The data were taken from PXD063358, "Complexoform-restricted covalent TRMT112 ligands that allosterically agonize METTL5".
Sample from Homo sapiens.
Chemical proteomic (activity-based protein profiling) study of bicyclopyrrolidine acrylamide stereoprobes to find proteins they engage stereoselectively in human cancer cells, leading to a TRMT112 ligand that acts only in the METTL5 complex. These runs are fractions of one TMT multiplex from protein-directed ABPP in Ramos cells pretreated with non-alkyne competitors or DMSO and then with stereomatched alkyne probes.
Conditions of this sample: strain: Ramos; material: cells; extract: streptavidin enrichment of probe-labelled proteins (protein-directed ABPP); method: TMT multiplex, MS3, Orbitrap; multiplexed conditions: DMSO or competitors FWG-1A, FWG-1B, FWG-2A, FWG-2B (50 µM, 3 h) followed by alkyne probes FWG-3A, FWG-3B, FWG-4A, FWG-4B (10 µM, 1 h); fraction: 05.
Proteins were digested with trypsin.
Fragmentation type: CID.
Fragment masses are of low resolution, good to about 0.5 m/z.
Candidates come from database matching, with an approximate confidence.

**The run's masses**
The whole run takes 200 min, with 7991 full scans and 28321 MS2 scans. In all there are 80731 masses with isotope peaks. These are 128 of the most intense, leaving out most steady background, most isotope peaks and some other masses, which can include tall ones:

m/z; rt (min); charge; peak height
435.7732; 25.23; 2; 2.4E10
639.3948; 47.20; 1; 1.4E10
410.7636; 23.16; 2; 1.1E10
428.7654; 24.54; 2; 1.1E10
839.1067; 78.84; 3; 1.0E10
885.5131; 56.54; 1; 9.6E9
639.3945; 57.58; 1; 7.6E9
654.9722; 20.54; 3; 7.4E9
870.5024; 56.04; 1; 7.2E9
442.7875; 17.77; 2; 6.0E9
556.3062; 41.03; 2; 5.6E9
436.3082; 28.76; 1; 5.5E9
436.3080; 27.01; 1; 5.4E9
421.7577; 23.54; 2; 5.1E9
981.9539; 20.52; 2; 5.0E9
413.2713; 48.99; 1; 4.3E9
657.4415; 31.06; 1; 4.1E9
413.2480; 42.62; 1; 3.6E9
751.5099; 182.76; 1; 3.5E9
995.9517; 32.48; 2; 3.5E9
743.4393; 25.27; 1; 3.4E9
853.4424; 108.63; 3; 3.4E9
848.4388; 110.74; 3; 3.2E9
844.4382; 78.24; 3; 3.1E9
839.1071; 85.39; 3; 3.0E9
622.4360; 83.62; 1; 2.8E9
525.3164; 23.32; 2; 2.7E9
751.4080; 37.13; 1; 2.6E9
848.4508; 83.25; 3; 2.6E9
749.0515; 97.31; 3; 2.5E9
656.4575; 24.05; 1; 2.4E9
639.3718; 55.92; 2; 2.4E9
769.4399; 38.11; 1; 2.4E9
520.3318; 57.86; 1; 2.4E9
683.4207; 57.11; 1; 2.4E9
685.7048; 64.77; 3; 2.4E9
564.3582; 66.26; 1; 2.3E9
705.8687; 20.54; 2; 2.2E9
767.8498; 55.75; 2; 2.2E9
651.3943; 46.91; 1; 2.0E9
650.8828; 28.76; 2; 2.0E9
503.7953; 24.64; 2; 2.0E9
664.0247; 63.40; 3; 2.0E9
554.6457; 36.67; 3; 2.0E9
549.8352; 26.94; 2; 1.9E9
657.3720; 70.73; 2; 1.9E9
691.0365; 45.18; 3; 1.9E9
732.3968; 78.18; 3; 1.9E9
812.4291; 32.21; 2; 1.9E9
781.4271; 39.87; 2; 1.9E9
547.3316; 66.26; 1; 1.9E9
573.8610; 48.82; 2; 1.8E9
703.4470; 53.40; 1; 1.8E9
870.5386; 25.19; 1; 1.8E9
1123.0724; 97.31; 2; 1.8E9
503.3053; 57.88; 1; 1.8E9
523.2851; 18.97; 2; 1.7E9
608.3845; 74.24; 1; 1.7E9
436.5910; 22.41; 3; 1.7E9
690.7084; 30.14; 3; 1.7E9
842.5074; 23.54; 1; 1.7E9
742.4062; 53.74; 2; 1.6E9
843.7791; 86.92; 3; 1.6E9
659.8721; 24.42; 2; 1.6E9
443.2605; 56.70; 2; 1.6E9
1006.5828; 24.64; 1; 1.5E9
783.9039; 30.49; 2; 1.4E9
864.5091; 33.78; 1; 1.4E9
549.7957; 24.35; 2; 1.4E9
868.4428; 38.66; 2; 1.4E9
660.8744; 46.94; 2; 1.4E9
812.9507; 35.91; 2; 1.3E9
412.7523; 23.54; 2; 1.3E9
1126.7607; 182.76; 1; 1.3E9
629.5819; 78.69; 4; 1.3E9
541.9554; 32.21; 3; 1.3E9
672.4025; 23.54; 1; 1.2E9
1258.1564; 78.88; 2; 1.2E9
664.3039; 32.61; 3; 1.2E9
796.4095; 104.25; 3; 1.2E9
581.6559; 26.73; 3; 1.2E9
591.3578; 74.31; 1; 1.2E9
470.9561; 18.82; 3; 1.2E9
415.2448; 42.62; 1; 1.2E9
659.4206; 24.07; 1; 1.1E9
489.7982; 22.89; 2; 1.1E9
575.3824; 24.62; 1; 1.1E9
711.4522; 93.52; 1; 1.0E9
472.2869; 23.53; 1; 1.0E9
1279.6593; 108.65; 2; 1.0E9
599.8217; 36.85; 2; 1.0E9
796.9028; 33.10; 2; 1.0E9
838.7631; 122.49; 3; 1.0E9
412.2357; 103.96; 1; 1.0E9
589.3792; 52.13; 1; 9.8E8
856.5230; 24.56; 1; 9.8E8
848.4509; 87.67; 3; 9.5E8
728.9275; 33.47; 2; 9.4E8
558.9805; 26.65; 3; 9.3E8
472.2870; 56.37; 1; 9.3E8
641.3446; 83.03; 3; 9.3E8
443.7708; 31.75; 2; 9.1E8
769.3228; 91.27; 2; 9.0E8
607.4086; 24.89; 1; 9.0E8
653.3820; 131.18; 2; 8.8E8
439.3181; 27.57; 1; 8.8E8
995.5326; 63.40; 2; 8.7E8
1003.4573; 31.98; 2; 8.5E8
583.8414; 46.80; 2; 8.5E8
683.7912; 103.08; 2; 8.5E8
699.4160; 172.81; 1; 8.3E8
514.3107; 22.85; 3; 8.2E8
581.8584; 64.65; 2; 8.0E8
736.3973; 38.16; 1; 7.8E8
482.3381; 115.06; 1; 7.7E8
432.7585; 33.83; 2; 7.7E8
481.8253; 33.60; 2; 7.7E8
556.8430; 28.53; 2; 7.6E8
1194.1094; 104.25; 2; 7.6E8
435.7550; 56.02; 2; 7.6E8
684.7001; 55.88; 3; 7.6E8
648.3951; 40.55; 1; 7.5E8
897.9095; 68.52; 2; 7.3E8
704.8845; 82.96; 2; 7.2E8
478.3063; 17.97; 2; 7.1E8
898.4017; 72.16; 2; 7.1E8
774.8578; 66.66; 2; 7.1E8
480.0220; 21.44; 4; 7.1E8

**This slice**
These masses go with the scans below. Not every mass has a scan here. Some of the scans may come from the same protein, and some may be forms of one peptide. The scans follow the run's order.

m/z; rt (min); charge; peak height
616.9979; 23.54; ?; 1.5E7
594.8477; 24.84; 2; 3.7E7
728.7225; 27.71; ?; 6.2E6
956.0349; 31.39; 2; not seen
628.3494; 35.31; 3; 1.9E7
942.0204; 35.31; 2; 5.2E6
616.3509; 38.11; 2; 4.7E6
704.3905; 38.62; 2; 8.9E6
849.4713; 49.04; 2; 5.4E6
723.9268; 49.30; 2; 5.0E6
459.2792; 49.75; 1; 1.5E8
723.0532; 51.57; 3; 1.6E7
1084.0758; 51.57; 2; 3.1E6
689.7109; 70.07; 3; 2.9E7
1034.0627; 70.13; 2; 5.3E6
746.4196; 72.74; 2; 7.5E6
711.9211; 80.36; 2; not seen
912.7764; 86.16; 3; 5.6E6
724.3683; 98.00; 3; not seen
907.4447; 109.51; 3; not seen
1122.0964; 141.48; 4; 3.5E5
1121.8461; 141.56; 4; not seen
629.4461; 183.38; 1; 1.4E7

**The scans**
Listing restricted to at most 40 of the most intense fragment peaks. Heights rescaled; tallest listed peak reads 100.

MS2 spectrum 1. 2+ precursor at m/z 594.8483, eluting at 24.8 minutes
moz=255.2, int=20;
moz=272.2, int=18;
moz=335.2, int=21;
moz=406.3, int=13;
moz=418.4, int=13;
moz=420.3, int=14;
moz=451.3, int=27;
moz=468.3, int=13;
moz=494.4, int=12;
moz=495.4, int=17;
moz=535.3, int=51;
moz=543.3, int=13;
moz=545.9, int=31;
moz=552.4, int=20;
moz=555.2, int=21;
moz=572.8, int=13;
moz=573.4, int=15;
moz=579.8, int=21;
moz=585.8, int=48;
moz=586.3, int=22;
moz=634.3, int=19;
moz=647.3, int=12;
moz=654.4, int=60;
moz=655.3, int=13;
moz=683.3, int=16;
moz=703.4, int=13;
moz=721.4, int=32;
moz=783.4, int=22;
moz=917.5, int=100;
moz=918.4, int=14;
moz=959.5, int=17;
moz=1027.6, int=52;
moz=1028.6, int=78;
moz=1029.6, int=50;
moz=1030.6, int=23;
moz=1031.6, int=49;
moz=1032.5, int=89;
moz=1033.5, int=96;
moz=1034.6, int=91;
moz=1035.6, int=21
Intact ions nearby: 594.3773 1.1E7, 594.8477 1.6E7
Rank 1: [TMTpro]-TEVSPVPR
Confidence: 0.99
Source protein: Ribosomal RNA-processing protein 8 (RRP8, O43159)
Fragment matches: 272.2 = y2; 468.3 = y4; 555.2 = y5; 654.4 = y6; 783.4 = y7; 406.3 = b1; 535.3 = b2; 634.3 = b3; 721.4 = b4; 917.5 = b6; 255.2 = y2-17; 451.3 = y4-17; 703.4 = b4-18; 585.8 = parent-18(2+); 655.3 = y6 M+1; 918.4 = b6 M+1

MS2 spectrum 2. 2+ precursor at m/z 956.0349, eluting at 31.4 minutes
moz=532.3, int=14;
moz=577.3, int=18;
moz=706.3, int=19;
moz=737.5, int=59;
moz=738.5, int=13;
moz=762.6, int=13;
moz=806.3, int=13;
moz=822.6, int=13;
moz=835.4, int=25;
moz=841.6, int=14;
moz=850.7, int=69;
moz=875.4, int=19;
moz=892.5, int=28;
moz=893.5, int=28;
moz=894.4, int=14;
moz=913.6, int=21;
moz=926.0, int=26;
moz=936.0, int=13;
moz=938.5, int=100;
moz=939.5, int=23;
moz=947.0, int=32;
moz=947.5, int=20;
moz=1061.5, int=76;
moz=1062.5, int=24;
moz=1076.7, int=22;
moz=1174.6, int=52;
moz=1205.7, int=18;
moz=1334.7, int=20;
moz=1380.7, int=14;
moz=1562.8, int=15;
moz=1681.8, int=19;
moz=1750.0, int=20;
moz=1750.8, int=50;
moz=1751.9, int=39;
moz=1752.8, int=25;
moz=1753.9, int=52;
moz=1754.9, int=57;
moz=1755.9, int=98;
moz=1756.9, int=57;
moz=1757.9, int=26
Rank 1: [TMTpro]-K[TMTpro]LPEEEVESSR
Confidence: 0.99
Source protein: Pericentriolar material 1 protein (PCM1, Q15154)
Fragment matches: 577.3 = y5; 706.3 = y6; 835.4 = y7; 1061.5 = y9; 1174.6 = y10; 737.5 = b1; 850.7 = b2; 1076.7 = b4; 1205.7 = b5; 1334.7 = b6; 1562.8 = b8; 822.6 = a2; 947.0 = parent-18(2+); 738.5 = b1 M+1; 1062.5 = y9 M+1

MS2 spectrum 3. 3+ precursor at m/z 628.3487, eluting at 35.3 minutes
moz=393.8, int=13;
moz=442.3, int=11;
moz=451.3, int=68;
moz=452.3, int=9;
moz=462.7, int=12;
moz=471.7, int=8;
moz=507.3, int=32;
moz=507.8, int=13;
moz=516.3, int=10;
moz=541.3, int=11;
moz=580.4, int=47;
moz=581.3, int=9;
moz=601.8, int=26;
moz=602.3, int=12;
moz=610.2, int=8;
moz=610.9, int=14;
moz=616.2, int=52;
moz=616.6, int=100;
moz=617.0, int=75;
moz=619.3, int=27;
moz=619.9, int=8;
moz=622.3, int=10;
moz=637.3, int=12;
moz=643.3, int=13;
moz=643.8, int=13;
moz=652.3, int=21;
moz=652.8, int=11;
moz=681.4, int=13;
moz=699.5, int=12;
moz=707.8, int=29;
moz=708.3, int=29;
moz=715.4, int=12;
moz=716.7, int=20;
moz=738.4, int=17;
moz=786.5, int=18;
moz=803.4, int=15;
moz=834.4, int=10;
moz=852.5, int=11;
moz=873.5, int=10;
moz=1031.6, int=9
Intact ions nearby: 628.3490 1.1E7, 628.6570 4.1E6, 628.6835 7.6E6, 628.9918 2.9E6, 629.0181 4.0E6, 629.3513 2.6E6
Rank 1: [TMTpro]-EAPLASSANGTEK[TMTpro]
Confidence: 0.99
Source protein: Solute carrier family 25 member 33 (SLC25A33, Q9BSK2)
Fragment matches: 451.3 = y1; 580.4 = y2; 681.4 = y3; 738.4 = y4; 852.5 = y5; 462.7 = y6(2+); 602.3 = b3; 715.4 = b4; 786.5 = b5; 873.5 = b6; 1031.6 = b8; 516.3 = b8(2+); 601.8 = b10(2+); 652.3 = b11(2+); 834.4 = y5-18; 507.3 = b8-18(2+); 643.3 = b11-18(2+); 707.8 = b12-18(2+); 452.3 = y1 M+1; 581.3 = y2 M+1

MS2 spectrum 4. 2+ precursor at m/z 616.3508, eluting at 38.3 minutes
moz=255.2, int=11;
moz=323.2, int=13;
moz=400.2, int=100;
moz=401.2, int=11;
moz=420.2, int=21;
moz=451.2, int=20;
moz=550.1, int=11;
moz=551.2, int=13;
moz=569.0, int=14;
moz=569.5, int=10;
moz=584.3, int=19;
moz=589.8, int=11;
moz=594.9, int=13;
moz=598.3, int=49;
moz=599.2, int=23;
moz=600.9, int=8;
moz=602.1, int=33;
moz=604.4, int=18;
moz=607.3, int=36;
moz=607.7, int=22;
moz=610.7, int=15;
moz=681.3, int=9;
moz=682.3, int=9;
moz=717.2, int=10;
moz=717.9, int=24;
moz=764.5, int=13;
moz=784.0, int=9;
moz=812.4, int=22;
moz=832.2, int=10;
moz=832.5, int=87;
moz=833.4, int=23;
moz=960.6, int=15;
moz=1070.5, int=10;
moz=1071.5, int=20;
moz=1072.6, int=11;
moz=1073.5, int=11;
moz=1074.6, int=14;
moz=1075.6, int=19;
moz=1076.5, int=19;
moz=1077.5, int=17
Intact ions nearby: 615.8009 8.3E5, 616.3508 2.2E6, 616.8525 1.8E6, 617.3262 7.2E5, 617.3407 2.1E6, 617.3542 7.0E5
Rank 1: [TMTpro]-DALDLGAPR
Confidence: 0.85
Source protein: Cadherin EGF LAG seven-pass G-type receptor 3 (CELSR3, Q9NYQ7)
Fragment matches: 400.2 = y4; 812.4 = y8; 420.2 = b1; 604.4 = b3; 832.5 = b5; 960.6 = b7; 255.2 = y2-17; 607.3 = parent-18(2+); 401.2 = y4 M+1; 833.4 = b5 M+1

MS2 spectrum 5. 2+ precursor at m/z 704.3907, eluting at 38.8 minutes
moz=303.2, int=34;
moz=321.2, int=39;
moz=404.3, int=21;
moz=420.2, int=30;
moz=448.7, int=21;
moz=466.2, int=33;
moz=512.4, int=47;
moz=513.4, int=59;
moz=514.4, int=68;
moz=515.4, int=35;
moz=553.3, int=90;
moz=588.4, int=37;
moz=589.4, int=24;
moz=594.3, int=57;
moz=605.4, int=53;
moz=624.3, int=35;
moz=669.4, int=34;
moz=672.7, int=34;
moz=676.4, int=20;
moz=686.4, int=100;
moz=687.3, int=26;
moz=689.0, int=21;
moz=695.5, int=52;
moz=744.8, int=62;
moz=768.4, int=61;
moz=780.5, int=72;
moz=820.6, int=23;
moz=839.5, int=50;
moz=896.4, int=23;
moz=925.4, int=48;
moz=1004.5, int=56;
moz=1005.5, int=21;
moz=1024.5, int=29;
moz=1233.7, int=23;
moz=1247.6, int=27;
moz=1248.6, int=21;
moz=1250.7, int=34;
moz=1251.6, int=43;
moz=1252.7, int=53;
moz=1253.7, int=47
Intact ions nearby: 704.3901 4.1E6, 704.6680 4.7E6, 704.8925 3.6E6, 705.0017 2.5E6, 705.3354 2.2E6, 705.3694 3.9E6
Rank 1: [TMTpro]-VSLSEANVER
Confidence: 0.90
Source protein: Kelch repeat and BTB domain-containing protein 6 (KBTBD6, Q86V97)
Fragment matches: 588.4 = y5; 1004.5 = y9; 404.3 = b1; 820.6 = b5; 1233.7 = b9; 695.5 = parent-18(2+)

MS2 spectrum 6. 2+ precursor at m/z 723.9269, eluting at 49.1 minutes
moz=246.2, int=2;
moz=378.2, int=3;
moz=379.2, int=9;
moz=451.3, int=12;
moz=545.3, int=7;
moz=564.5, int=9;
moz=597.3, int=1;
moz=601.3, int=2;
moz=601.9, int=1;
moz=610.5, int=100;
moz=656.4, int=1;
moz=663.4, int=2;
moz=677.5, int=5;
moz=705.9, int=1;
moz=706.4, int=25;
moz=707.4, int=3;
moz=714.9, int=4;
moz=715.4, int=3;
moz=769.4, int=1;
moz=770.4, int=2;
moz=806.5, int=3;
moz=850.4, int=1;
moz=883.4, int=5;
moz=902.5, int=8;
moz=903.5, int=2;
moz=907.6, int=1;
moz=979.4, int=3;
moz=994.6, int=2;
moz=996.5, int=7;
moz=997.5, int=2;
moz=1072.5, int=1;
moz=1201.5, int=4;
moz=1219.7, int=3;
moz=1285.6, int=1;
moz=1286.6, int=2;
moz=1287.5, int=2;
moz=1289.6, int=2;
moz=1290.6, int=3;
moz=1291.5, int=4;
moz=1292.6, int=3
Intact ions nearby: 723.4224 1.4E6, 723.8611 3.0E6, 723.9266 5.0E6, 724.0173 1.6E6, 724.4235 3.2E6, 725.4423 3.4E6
Rank 1: NIPQSTEILK[TMTpro]
Confidence: 0.99
Source protein: Proteasome assembly chaperone 1 (PSMG1, O95456)
Fragment matches: 451.3 = y1; 564.5 = y2; 677.5 = y3; 806.5 = y4; 1219.7 = y8; 610.5 = y8(2+); 770.4 = b7; 883.4 = b8; 996.5 = b9; 979.4 = b9-17; 714.9 = parent-18(2+); 997.5 = b9 M+1

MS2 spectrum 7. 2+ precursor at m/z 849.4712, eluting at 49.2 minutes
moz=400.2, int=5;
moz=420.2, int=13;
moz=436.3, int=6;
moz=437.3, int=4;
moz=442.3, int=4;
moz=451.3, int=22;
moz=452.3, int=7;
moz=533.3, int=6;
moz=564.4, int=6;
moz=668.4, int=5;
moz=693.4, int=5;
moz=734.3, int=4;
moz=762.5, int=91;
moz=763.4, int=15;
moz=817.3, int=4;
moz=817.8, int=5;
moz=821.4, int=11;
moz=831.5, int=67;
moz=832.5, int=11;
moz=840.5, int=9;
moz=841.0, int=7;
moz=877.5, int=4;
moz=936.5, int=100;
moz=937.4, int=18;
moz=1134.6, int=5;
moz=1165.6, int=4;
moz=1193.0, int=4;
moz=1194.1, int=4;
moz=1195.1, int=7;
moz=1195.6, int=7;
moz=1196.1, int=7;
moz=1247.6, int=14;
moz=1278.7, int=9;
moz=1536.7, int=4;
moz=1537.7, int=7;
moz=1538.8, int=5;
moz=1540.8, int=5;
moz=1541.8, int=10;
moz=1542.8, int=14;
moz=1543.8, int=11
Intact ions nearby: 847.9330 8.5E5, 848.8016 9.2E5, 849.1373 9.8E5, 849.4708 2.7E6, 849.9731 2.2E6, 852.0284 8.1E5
Rank 1: [TMTpro]-DLC[Carbamidomethyl]QDPTIK[TMTpro]
Confidence: 0.99
Source protein: ADP-ribosyl cyclase/cyclic ADP-ribose hydrolase 1 (CD38, P28907)
Fragment matches: 451.3 = y1; 564.4 = y2; 762.5 = y4; 877.5 = y5; 1165.6 = y7; 1278.7 = y8; 420.2 = b1; 533.3 = b2; 693.4 = b3; 821.4 = b4; 936.5 = b5; 1134.6 = b7; 1247.6 = b8; 840.5 = parent-18(2+); 452.3 = y1 M+1; 763.4 = y4 M+1; 937.4 = b5 M+1

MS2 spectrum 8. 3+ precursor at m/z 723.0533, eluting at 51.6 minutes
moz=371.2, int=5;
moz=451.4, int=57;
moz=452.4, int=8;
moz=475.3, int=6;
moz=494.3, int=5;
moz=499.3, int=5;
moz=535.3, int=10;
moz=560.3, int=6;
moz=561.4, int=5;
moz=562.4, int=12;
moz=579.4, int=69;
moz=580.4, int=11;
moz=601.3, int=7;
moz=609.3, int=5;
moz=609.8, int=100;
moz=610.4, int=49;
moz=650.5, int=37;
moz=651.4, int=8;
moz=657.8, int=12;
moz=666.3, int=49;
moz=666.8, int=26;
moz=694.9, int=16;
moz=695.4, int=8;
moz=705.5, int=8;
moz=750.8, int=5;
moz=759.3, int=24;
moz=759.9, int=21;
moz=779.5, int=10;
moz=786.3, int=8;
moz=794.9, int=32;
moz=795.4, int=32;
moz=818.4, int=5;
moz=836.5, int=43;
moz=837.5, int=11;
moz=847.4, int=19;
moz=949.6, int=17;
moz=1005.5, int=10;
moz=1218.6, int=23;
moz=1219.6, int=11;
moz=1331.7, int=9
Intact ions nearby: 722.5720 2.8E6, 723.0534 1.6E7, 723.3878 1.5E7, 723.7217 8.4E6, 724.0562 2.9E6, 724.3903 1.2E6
Rank 1: [TMTpro]-DDPSQSANVLGEAQK[TMTpro]
Confidence: 0.99
Source protein: Immunoglobulin G-binding protein A (spa, P38507, Staphylococcus aureus), a common contaminant
Fragment matches: 451.4 = y1; 579.4 = y2; 650.5 = y3; 779.5 = y4; 836.5 = y5; 949.6 = y6; 475.3 = y6(2+); 535.3 = b2; 847.4 = b5; 1005.5 = b7; 560.3 = b8(2+); 1218.6 = b9; 609.8 = b9(2+); 1331.7 = b10; 666.3 = b10(2+); 694.9 = b11(2+); 759.3 = b12(2+); 794.9 = b13(2+); 562.4 = y2-17; 818.4 = y5-18; 494.3 = b7-18(2+); 657.8 = b10-18(2+) or b10-17(2+); 452.4 = y1 M+1; 580.4 = y2 M+1; 651.4 = y3 M+1; 837.5 = y5 M+1; 1219.6 = b9 M+1

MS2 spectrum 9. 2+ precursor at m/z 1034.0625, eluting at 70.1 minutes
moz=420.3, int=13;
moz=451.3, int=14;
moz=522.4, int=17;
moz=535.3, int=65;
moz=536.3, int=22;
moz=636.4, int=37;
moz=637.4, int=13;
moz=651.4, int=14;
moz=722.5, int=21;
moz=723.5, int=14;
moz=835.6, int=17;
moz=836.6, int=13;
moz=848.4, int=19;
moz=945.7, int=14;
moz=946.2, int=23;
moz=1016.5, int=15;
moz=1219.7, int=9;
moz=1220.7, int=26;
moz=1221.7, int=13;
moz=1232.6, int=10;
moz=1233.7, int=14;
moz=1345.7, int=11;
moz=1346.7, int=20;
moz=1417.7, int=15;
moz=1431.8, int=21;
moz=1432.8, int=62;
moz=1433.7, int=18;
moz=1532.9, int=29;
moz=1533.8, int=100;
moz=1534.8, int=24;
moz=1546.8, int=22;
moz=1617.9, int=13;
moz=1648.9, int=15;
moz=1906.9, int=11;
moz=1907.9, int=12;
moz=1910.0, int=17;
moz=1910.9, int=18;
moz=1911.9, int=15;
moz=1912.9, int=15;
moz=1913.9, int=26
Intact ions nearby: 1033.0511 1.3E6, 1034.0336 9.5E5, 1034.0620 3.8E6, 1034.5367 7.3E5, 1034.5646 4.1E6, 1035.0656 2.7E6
Rank 1: [TMTpro]-DDPSQSANLLAEAK[TMTpro]
Confidence: 0.99
Source protein: Immunoglobulin G-binding protein A (spa, P38507, Staphylococcus aureus), a common contaminant
Fragment matches: 451.3 = y1; 522.4 = y2; 651.4 = y3; 722.5 = y4; 835.6 = y5; 1220.7 = y9; 1532.9 = y12; 420.3 = b1; 535.3 = b2; 1232.6 = b9; 1345.7 = b10; 1417.7 = y11-18; 536.3 = b2 M+1; 1221.7 = y9 M+1

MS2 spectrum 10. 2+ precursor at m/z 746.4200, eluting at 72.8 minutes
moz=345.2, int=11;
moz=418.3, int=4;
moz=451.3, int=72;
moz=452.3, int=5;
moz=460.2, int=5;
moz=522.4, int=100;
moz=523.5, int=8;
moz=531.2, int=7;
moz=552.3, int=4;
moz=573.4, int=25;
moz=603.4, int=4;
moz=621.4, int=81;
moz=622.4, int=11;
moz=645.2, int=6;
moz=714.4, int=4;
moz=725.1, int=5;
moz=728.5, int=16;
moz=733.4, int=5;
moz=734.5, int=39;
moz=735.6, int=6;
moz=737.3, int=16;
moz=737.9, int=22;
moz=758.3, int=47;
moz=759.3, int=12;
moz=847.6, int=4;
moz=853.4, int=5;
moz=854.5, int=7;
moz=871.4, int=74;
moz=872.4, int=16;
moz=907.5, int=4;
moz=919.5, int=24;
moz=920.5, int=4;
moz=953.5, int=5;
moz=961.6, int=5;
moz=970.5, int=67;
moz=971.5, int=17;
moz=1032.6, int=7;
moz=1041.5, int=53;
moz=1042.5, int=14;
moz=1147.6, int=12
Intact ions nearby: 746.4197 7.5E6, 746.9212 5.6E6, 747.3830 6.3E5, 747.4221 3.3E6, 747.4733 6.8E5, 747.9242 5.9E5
Rank 1: RIDHVLLNADGIR
Confidence: 0.99
Source protein: Zinc finger FYVE domain-containing protein 26 (ZFYVE26, Q68DK2)
Fragment matches: 345.2 = y3; 460.2 = y4; 531.2 = y5; 645.2 = y6; 758.3 = y7; 871.4 = y8; 970.5 = y9; 522.4 = b4; 621.4 = b5; 734.5 = b6; 847.6 = b7; 961.6 = b8; 1032.6 = b9; 1147.6 = b10; 853.4 = y8-18; 854.5 = y8-17; 953.5 = y9-17; 603.4 = b5-18; 737.3 = parent-18(2+); 523.5 = b4 M+1; 622.4 = b5 M+1; 735.6 = b6 M+1; 759.3 = y7 M+1; 872.4 = y8 M+1; 971.5 = y9 M+1

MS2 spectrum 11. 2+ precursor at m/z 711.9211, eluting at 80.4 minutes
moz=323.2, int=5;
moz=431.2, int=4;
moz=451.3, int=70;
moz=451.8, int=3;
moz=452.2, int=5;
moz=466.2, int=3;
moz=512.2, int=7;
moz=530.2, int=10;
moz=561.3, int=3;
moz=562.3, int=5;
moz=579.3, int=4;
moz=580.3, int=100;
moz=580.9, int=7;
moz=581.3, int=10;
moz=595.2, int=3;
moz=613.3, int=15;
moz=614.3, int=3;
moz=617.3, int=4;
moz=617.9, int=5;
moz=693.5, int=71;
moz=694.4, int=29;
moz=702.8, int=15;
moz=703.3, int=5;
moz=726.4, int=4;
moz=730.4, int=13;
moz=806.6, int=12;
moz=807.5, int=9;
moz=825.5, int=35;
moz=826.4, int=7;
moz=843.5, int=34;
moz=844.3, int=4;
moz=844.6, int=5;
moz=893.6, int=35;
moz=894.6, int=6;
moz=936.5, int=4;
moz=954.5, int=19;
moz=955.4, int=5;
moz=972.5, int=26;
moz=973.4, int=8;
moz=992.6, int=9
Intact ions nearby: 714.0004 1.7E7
Rank 1: TSLEVSLLEK[TMTpro]
Confidence: 0.99
Source protein: Proteasome assembly chaperone 1 (PSMG1, O95456)
Fragment matches: 451.3 = y1; 580.3 = y2; 693.5 = y3; 806.6 = y4; 893.6 = y5; 992.6 = y6; 561.3 = y7(2+); 617.9 = y8(2+); 431.2 = b4; 530.2 = b5; 617.3 = b6; 730.4 = b7; 843.5 = b8; 972.5 = b9; 562.3 = y2-18; 512.2 = b5-18; 825.5 = b8-18; 954.5 = b9-18; 702.8 = parent-18(2+); 694.4 = y3 M+1; 826.4 = b8-18 M+1; 894.6 = y5 M+1; 955.4 = b9-18 M+1; 973.4 = b9 M+1

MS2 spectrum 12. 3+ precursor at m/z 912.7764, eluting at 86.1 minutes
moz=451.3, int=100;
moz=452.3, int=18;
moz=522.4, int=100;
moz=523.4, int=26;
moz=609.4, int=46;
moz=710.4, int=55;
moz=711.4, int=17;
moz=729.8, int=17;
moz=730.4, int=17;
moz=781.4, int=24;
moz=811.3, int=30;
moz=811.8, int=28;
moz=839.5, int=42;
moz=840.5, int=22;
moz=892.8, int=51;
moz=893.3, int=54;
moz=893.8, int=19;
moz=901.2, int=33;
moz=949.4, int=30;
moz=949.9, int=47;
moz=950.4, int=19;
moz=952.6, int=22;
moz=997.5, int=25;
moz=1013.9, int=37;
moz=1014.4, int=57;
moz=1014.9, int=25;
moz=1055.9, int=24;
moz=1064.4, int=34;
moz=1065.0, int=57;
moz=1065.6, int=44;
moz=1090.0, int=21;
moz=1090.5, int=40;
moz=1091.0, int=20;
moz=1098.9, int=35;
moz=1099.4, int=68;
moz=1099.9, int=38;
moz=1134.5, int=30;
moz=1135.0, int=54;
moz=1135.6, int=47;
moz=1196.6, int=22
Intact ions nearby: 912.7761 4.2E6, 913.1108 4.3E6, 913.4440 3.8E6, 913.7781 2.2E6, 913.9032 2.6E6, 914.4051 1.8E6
Rank 1: [TMTpro]-AEEFSEAQDM[Oxidation]YYLETSAK[TMTpro]
Confidence: 0.99
Source protein: Ras-related protein Rab-30 (RAB30, Q15771)
Fragment matches: 451.3 = y1; 522.4 = y2; 609.4 = y3; 710.4 = y4; 839.5 = y5; 952.6 = y6; 781.4 = b4; 997.5 = b6; 1196.6 = b8; 729.8 = b10(2+); 811.3 = b11(2+); 893.3 = b12(2+); 949.9 = b13(2+); 1014.4 = b14(2+); 1065.0 = b15(2+); 1134.5 = b17-18(2+); 1055.9 = b15-18(2+) or b15-17(2+); 452.3 = y1 M+1; 523.4 = y2 M+1; 711.4 = y4 M+1

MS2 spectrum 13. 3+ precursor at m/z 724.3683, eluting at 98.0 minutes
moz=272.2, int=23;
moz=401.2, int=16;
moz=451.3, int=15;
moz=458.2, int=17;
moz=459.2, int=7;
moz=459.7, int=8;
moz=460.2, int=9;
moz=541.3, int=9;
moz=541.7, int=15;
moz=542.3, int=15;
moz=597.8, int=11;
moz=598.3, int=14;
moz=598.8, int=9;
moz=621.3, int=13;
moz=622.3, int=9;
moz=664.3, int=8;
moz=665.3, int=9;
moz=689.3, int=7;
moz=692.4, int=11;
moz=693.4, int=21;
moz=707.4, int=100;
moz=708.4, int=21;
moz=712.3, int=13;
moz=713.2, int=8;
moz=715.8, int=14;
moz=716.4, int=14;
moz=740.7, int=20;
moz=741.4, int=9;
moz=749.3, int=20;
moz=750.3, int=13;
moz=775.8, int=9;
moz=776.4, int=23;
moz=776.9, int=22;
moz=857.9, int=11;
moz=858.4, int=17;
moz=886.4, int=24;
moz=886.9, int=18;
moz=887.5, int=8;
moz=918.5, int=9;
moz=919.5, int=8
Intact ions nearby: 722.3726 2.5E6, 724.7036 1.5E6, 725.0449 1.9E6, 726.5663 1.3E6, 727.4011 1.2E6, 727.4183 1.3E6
Rank 1: [TMTpro]-GNEAELYIDIGAYGEPR
Confidence: 0.90
Source protein: Delta(24)-sterol reductase (DHCR24, Q15392)
Fragment matches: 272.2 = y2; 401.2 = y3; 458.2 = y4; 621.3 = y5; 692.4 = y6; 749.3 = y7; 918.5 = b6; 597.8 = b8(2+); 740.7 = b11(2+); 776.4 = b12(2+); 886.4 = b14(2+); 750.3 = y7 M+1

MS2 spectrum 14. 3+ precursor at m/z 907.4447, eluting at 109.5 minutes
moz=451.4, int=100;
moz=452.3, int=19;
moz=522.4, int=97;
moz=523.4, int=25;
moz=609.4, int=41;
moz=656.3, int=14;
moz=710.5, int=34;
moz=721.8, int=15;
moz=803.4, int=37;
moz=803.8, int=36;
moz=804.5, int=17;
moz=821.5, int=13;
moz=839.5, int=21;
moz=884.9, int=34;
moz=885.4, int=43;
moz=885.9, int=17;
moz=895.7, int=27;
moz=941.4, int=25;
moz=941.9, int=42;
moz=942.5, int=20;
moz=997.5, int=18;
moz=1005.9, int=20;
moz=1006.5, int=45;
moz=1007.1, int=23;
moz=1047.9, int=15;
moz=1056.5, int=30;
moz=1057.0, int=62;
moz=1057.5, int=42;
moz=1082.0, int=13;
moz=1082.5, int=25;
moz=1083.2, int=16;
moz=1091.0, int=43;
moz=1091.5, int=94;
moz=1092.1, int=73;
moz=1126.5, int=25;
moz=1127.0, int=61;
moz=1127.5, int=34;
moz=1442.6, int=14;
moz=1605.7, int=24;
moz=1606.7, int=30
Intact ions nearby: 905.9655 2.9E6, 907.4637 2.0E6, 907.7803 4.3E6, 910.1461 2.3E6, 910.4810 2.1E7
Compared with scan 12, the neutral mass is about 16.00 Da lighter. Shared peaks include scan 12's b6, y1, y2, y3, y4 and y5. Shifted by that mass, divided by the ion's charge: scan 12's b10(2+) to 721.8, b11(2+) to 803.4, b12(2+) to 884.9, b13(2+) to 941.9, b14(2+) to 1005.9.
Rank 1: [TMTpro]-AEEFSEAQDMYYLETSAK[TMTpro]
Confidence: 0.90
Source protein: Ras-related protein Rab-30 (RAB30, Q15771)
Fragment matches: 451.4 = y1; 522.4 = y2; 609.4 = y3; 710.5 = y4; 839.5 = y5; 997.5 = b6; 656.3 = b9(2+); 1442.6 = b10; 721.8 = b10(2+); 1605.7 = b11; 803.4 = b11(2+); 884.9 = b12(2+); 941.9 = b13(2+); 1005.9 = b14(2+); 1057.0 = b15(2+); 821.5 = y5-18; 1091.0 = b16-18(2+); 1126.5 = b17-18(2+); 452.3 = y1 M+1; 523.4 = y2 M+1; 1606.7 = b11 M+1

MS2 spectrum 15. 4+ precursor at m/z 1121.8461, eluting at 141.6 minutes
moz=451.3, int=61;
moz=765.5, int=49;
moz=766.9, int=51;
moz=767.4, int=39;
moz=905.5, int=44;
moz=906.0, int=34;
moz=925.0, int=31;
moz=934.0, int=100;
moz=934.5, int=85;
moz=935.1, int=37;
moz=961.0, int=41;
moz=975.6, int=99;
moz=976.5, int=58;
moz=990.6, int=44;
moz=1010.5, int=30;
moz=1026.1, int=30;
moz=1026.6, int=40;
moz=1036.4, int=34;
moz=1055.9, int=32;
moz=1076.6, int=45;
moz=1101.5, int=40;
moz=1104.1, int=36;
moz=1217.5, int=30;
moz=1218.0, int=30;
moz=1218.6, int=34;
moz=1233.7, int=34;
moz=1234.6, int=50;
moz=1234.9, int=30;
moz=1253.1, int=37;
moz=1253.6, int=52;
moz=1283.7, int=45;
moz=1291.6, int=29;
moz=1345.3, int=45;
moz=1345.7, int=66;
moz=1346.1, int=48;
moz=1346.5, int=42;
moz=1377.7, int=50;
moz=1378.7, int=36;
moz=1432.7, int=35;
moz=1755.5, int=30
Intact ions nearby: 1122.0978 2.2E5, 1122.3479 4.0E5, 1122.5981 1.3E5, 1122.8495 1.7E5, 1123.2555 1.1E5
Rank 1: [TMTpro]-SQDLDEELGSTAAGEIVEADVAIGK[TMTpro]GDETPLTNVK[TMTpro]
Confidence: 0.90
Source protein: Bromodomain-containing protein 8 (BRD8, Q9H0E9)
Fragment matches: 451.3 = y1; 765.5 = y4; 975.6 = y6; 1076.6 = y7; 1377.7 = y10; 905.5 = y11(2+); 934.0 = y12(2+); 990.6 = y13(2+); 1026.1 = y14(2+); 1432.7 = y22(2+); 1036.4 = y25(3+); 1234.6 = b8; 1291.6 = b9; 1010.5 = b17(2+); 1218.0 = b21(2+); 1253.6 = b22(2+); 1755.5 = b29(2+); 1101.5 = b19-18(2+); 976.5 = y6 M+1

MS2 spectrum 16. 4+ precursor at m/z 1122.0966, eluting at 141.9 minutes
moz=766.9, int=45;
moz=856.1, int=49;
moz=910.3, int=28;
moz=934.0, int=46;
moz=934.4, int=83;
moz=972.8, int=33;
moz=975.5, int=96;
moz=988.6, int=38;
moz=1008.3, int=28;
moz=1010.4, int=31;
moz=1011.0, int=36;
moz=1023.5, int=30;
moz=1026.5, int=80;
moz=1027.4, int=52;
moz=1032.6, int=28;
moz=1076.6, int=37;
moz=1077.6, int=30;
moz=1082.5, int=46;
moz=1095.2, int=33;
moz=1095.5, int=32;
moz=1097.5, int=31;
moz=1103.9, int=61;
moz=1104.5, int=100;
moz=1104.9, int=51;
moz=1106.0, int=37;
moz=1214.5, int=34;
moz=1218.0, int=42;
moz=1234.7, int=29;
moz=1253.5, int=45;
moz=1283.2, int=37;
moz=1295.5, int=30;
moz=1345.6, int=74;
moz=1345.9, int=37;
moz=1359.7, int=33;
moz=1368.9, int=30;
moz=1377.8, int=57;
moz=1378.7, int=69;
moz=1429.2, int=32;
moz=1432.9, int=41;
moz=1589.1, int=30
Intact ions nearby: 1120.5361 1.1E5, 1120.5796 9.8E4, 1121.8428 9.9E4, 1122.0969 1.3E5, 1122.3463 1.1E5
Rank 1: [TMTpro]-SQDLDEELGSTAAGEIVEADVAIGK[TMTpro]GDETPLTNVK[TMTpro] with an M+1 precursor
Confidence: 0.60
Source protein: Bromodomain-containing protein 8 (BRD8, Q9H0E9), if the peptide is right
Fragment matches: 975.5 = y6; 1076.6 = y7; 1377.8 = y10; 1283.2 = y19(2+); 1234.7 = b8; 1378.7 = b10; 1011.0 = b17(2+); 1218.0 = b21(2+); 1253.5 = b22(2+); 1077.6 = y7 M+1

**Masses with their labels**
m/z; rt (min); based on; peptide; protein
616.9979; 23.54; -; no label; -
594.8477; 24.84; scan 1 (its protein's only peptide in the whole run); [TMTpro]-TEVSPVPR; RRP8 (rests on one peptide)
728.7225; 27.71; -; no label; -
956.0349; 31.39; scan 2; [TMTpro]-K[TMTpro]LPEEEVESSR; PCM1
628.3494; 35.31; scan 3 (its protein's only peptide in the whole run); [TMTpro]-EAPLASSANGTEK[TMTpro]; SLC25A33 (rests on one peptide)
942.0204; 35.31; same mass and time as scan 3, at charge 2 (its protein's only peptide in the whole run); [TMTpro]-EAPLASSANGTEK[TMTpro]; SLC25A33 (rests on one peptide)
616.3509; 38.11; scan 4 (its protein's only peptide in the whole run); [TMTpro]-DALDLGAPR; CELSR3 (rests on one peptide)
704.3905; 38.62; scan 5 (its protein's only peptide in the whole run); [TMTpro]-VSLSEANVER; KBTBD6 (rests on one peptide)
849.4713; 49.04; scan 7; [TMTpro]-DLC[Carbamidomethyl]QDPTIK[TMTpro]; CD38
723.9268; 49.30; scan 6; NIPQSTEILK[TMTpro]; PSMG1
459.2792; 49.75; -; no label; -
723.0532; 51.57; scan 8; [TMTpro]-DDPSQSANVLGEAQK[TMTpro]; spa of Staphylococcus aureus, a contaminant
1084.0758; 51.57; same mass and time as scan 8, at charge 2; [TMTpro]-DDPSQSANVLGEAQK[TMTpro]; spa of Staphylococcus aureus, a contaminant
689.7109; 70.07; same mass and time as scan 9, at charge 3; [TMTpro]-DDPSQSANLLAEAK[TMTpro]; spa of Staphylococcus aureus, a contaminant
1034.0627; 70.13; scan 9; [TMTpro]-DDPSQSANLLAEAK[TMTpro]; spa of Staphylococcus aureus, a contaminant
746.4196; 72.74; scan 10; RIDHVLLNADGIR; ZFYVE26
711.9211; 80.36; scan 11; TSLEVSLLEK[TMTpro]; PSMG1
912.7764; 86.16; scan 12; [TMTpro]-AEEFSEAQDM[Oxidation]YYLETSAK[TMTpro]; RAB30
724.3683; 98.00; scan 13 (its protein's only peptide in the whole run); [TMTpro]-GNEAELYIDIGAYGEPR; DHCR24 (rests on one peptide)
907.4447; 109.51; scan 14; [TMTpro]-AEEFSEAQDMYYLETSAK[TMTpro]; RAB30
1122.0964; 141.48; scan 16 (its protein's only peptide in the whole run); [TMTpro]-SQDLDEELGSTAAGEIVEADVAIGK[TMTpro]GDETPLTNVK[TMTpro] with an M+1 precursor (uncertain); BRD8, if the peptide is right (rests on one peptide)
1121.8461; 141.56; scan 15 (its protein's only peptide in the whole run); [TMTpro]-SQDLDEELGSTAAGEIVEADVAIGK[TMTpro]GDETPLTNVK[TMTpro]; BRD8 (rests on one peptide)
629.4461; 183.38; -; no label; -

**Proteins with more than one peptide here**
- Scans 6 and 11: 2 peptides of Proteasome assembly chaperone 1 (PSMG1, O95456). These scans cover residues 56-65 and 265-274 of its 288 residues.
- Scans 8 and 9: 2 peptides of Immunoglobulin G-binding protein A (spa, P38507, Staphylococcus aureus), a common contaminant. These scans cover residues 70-84 and 189-202 of its 508 residues.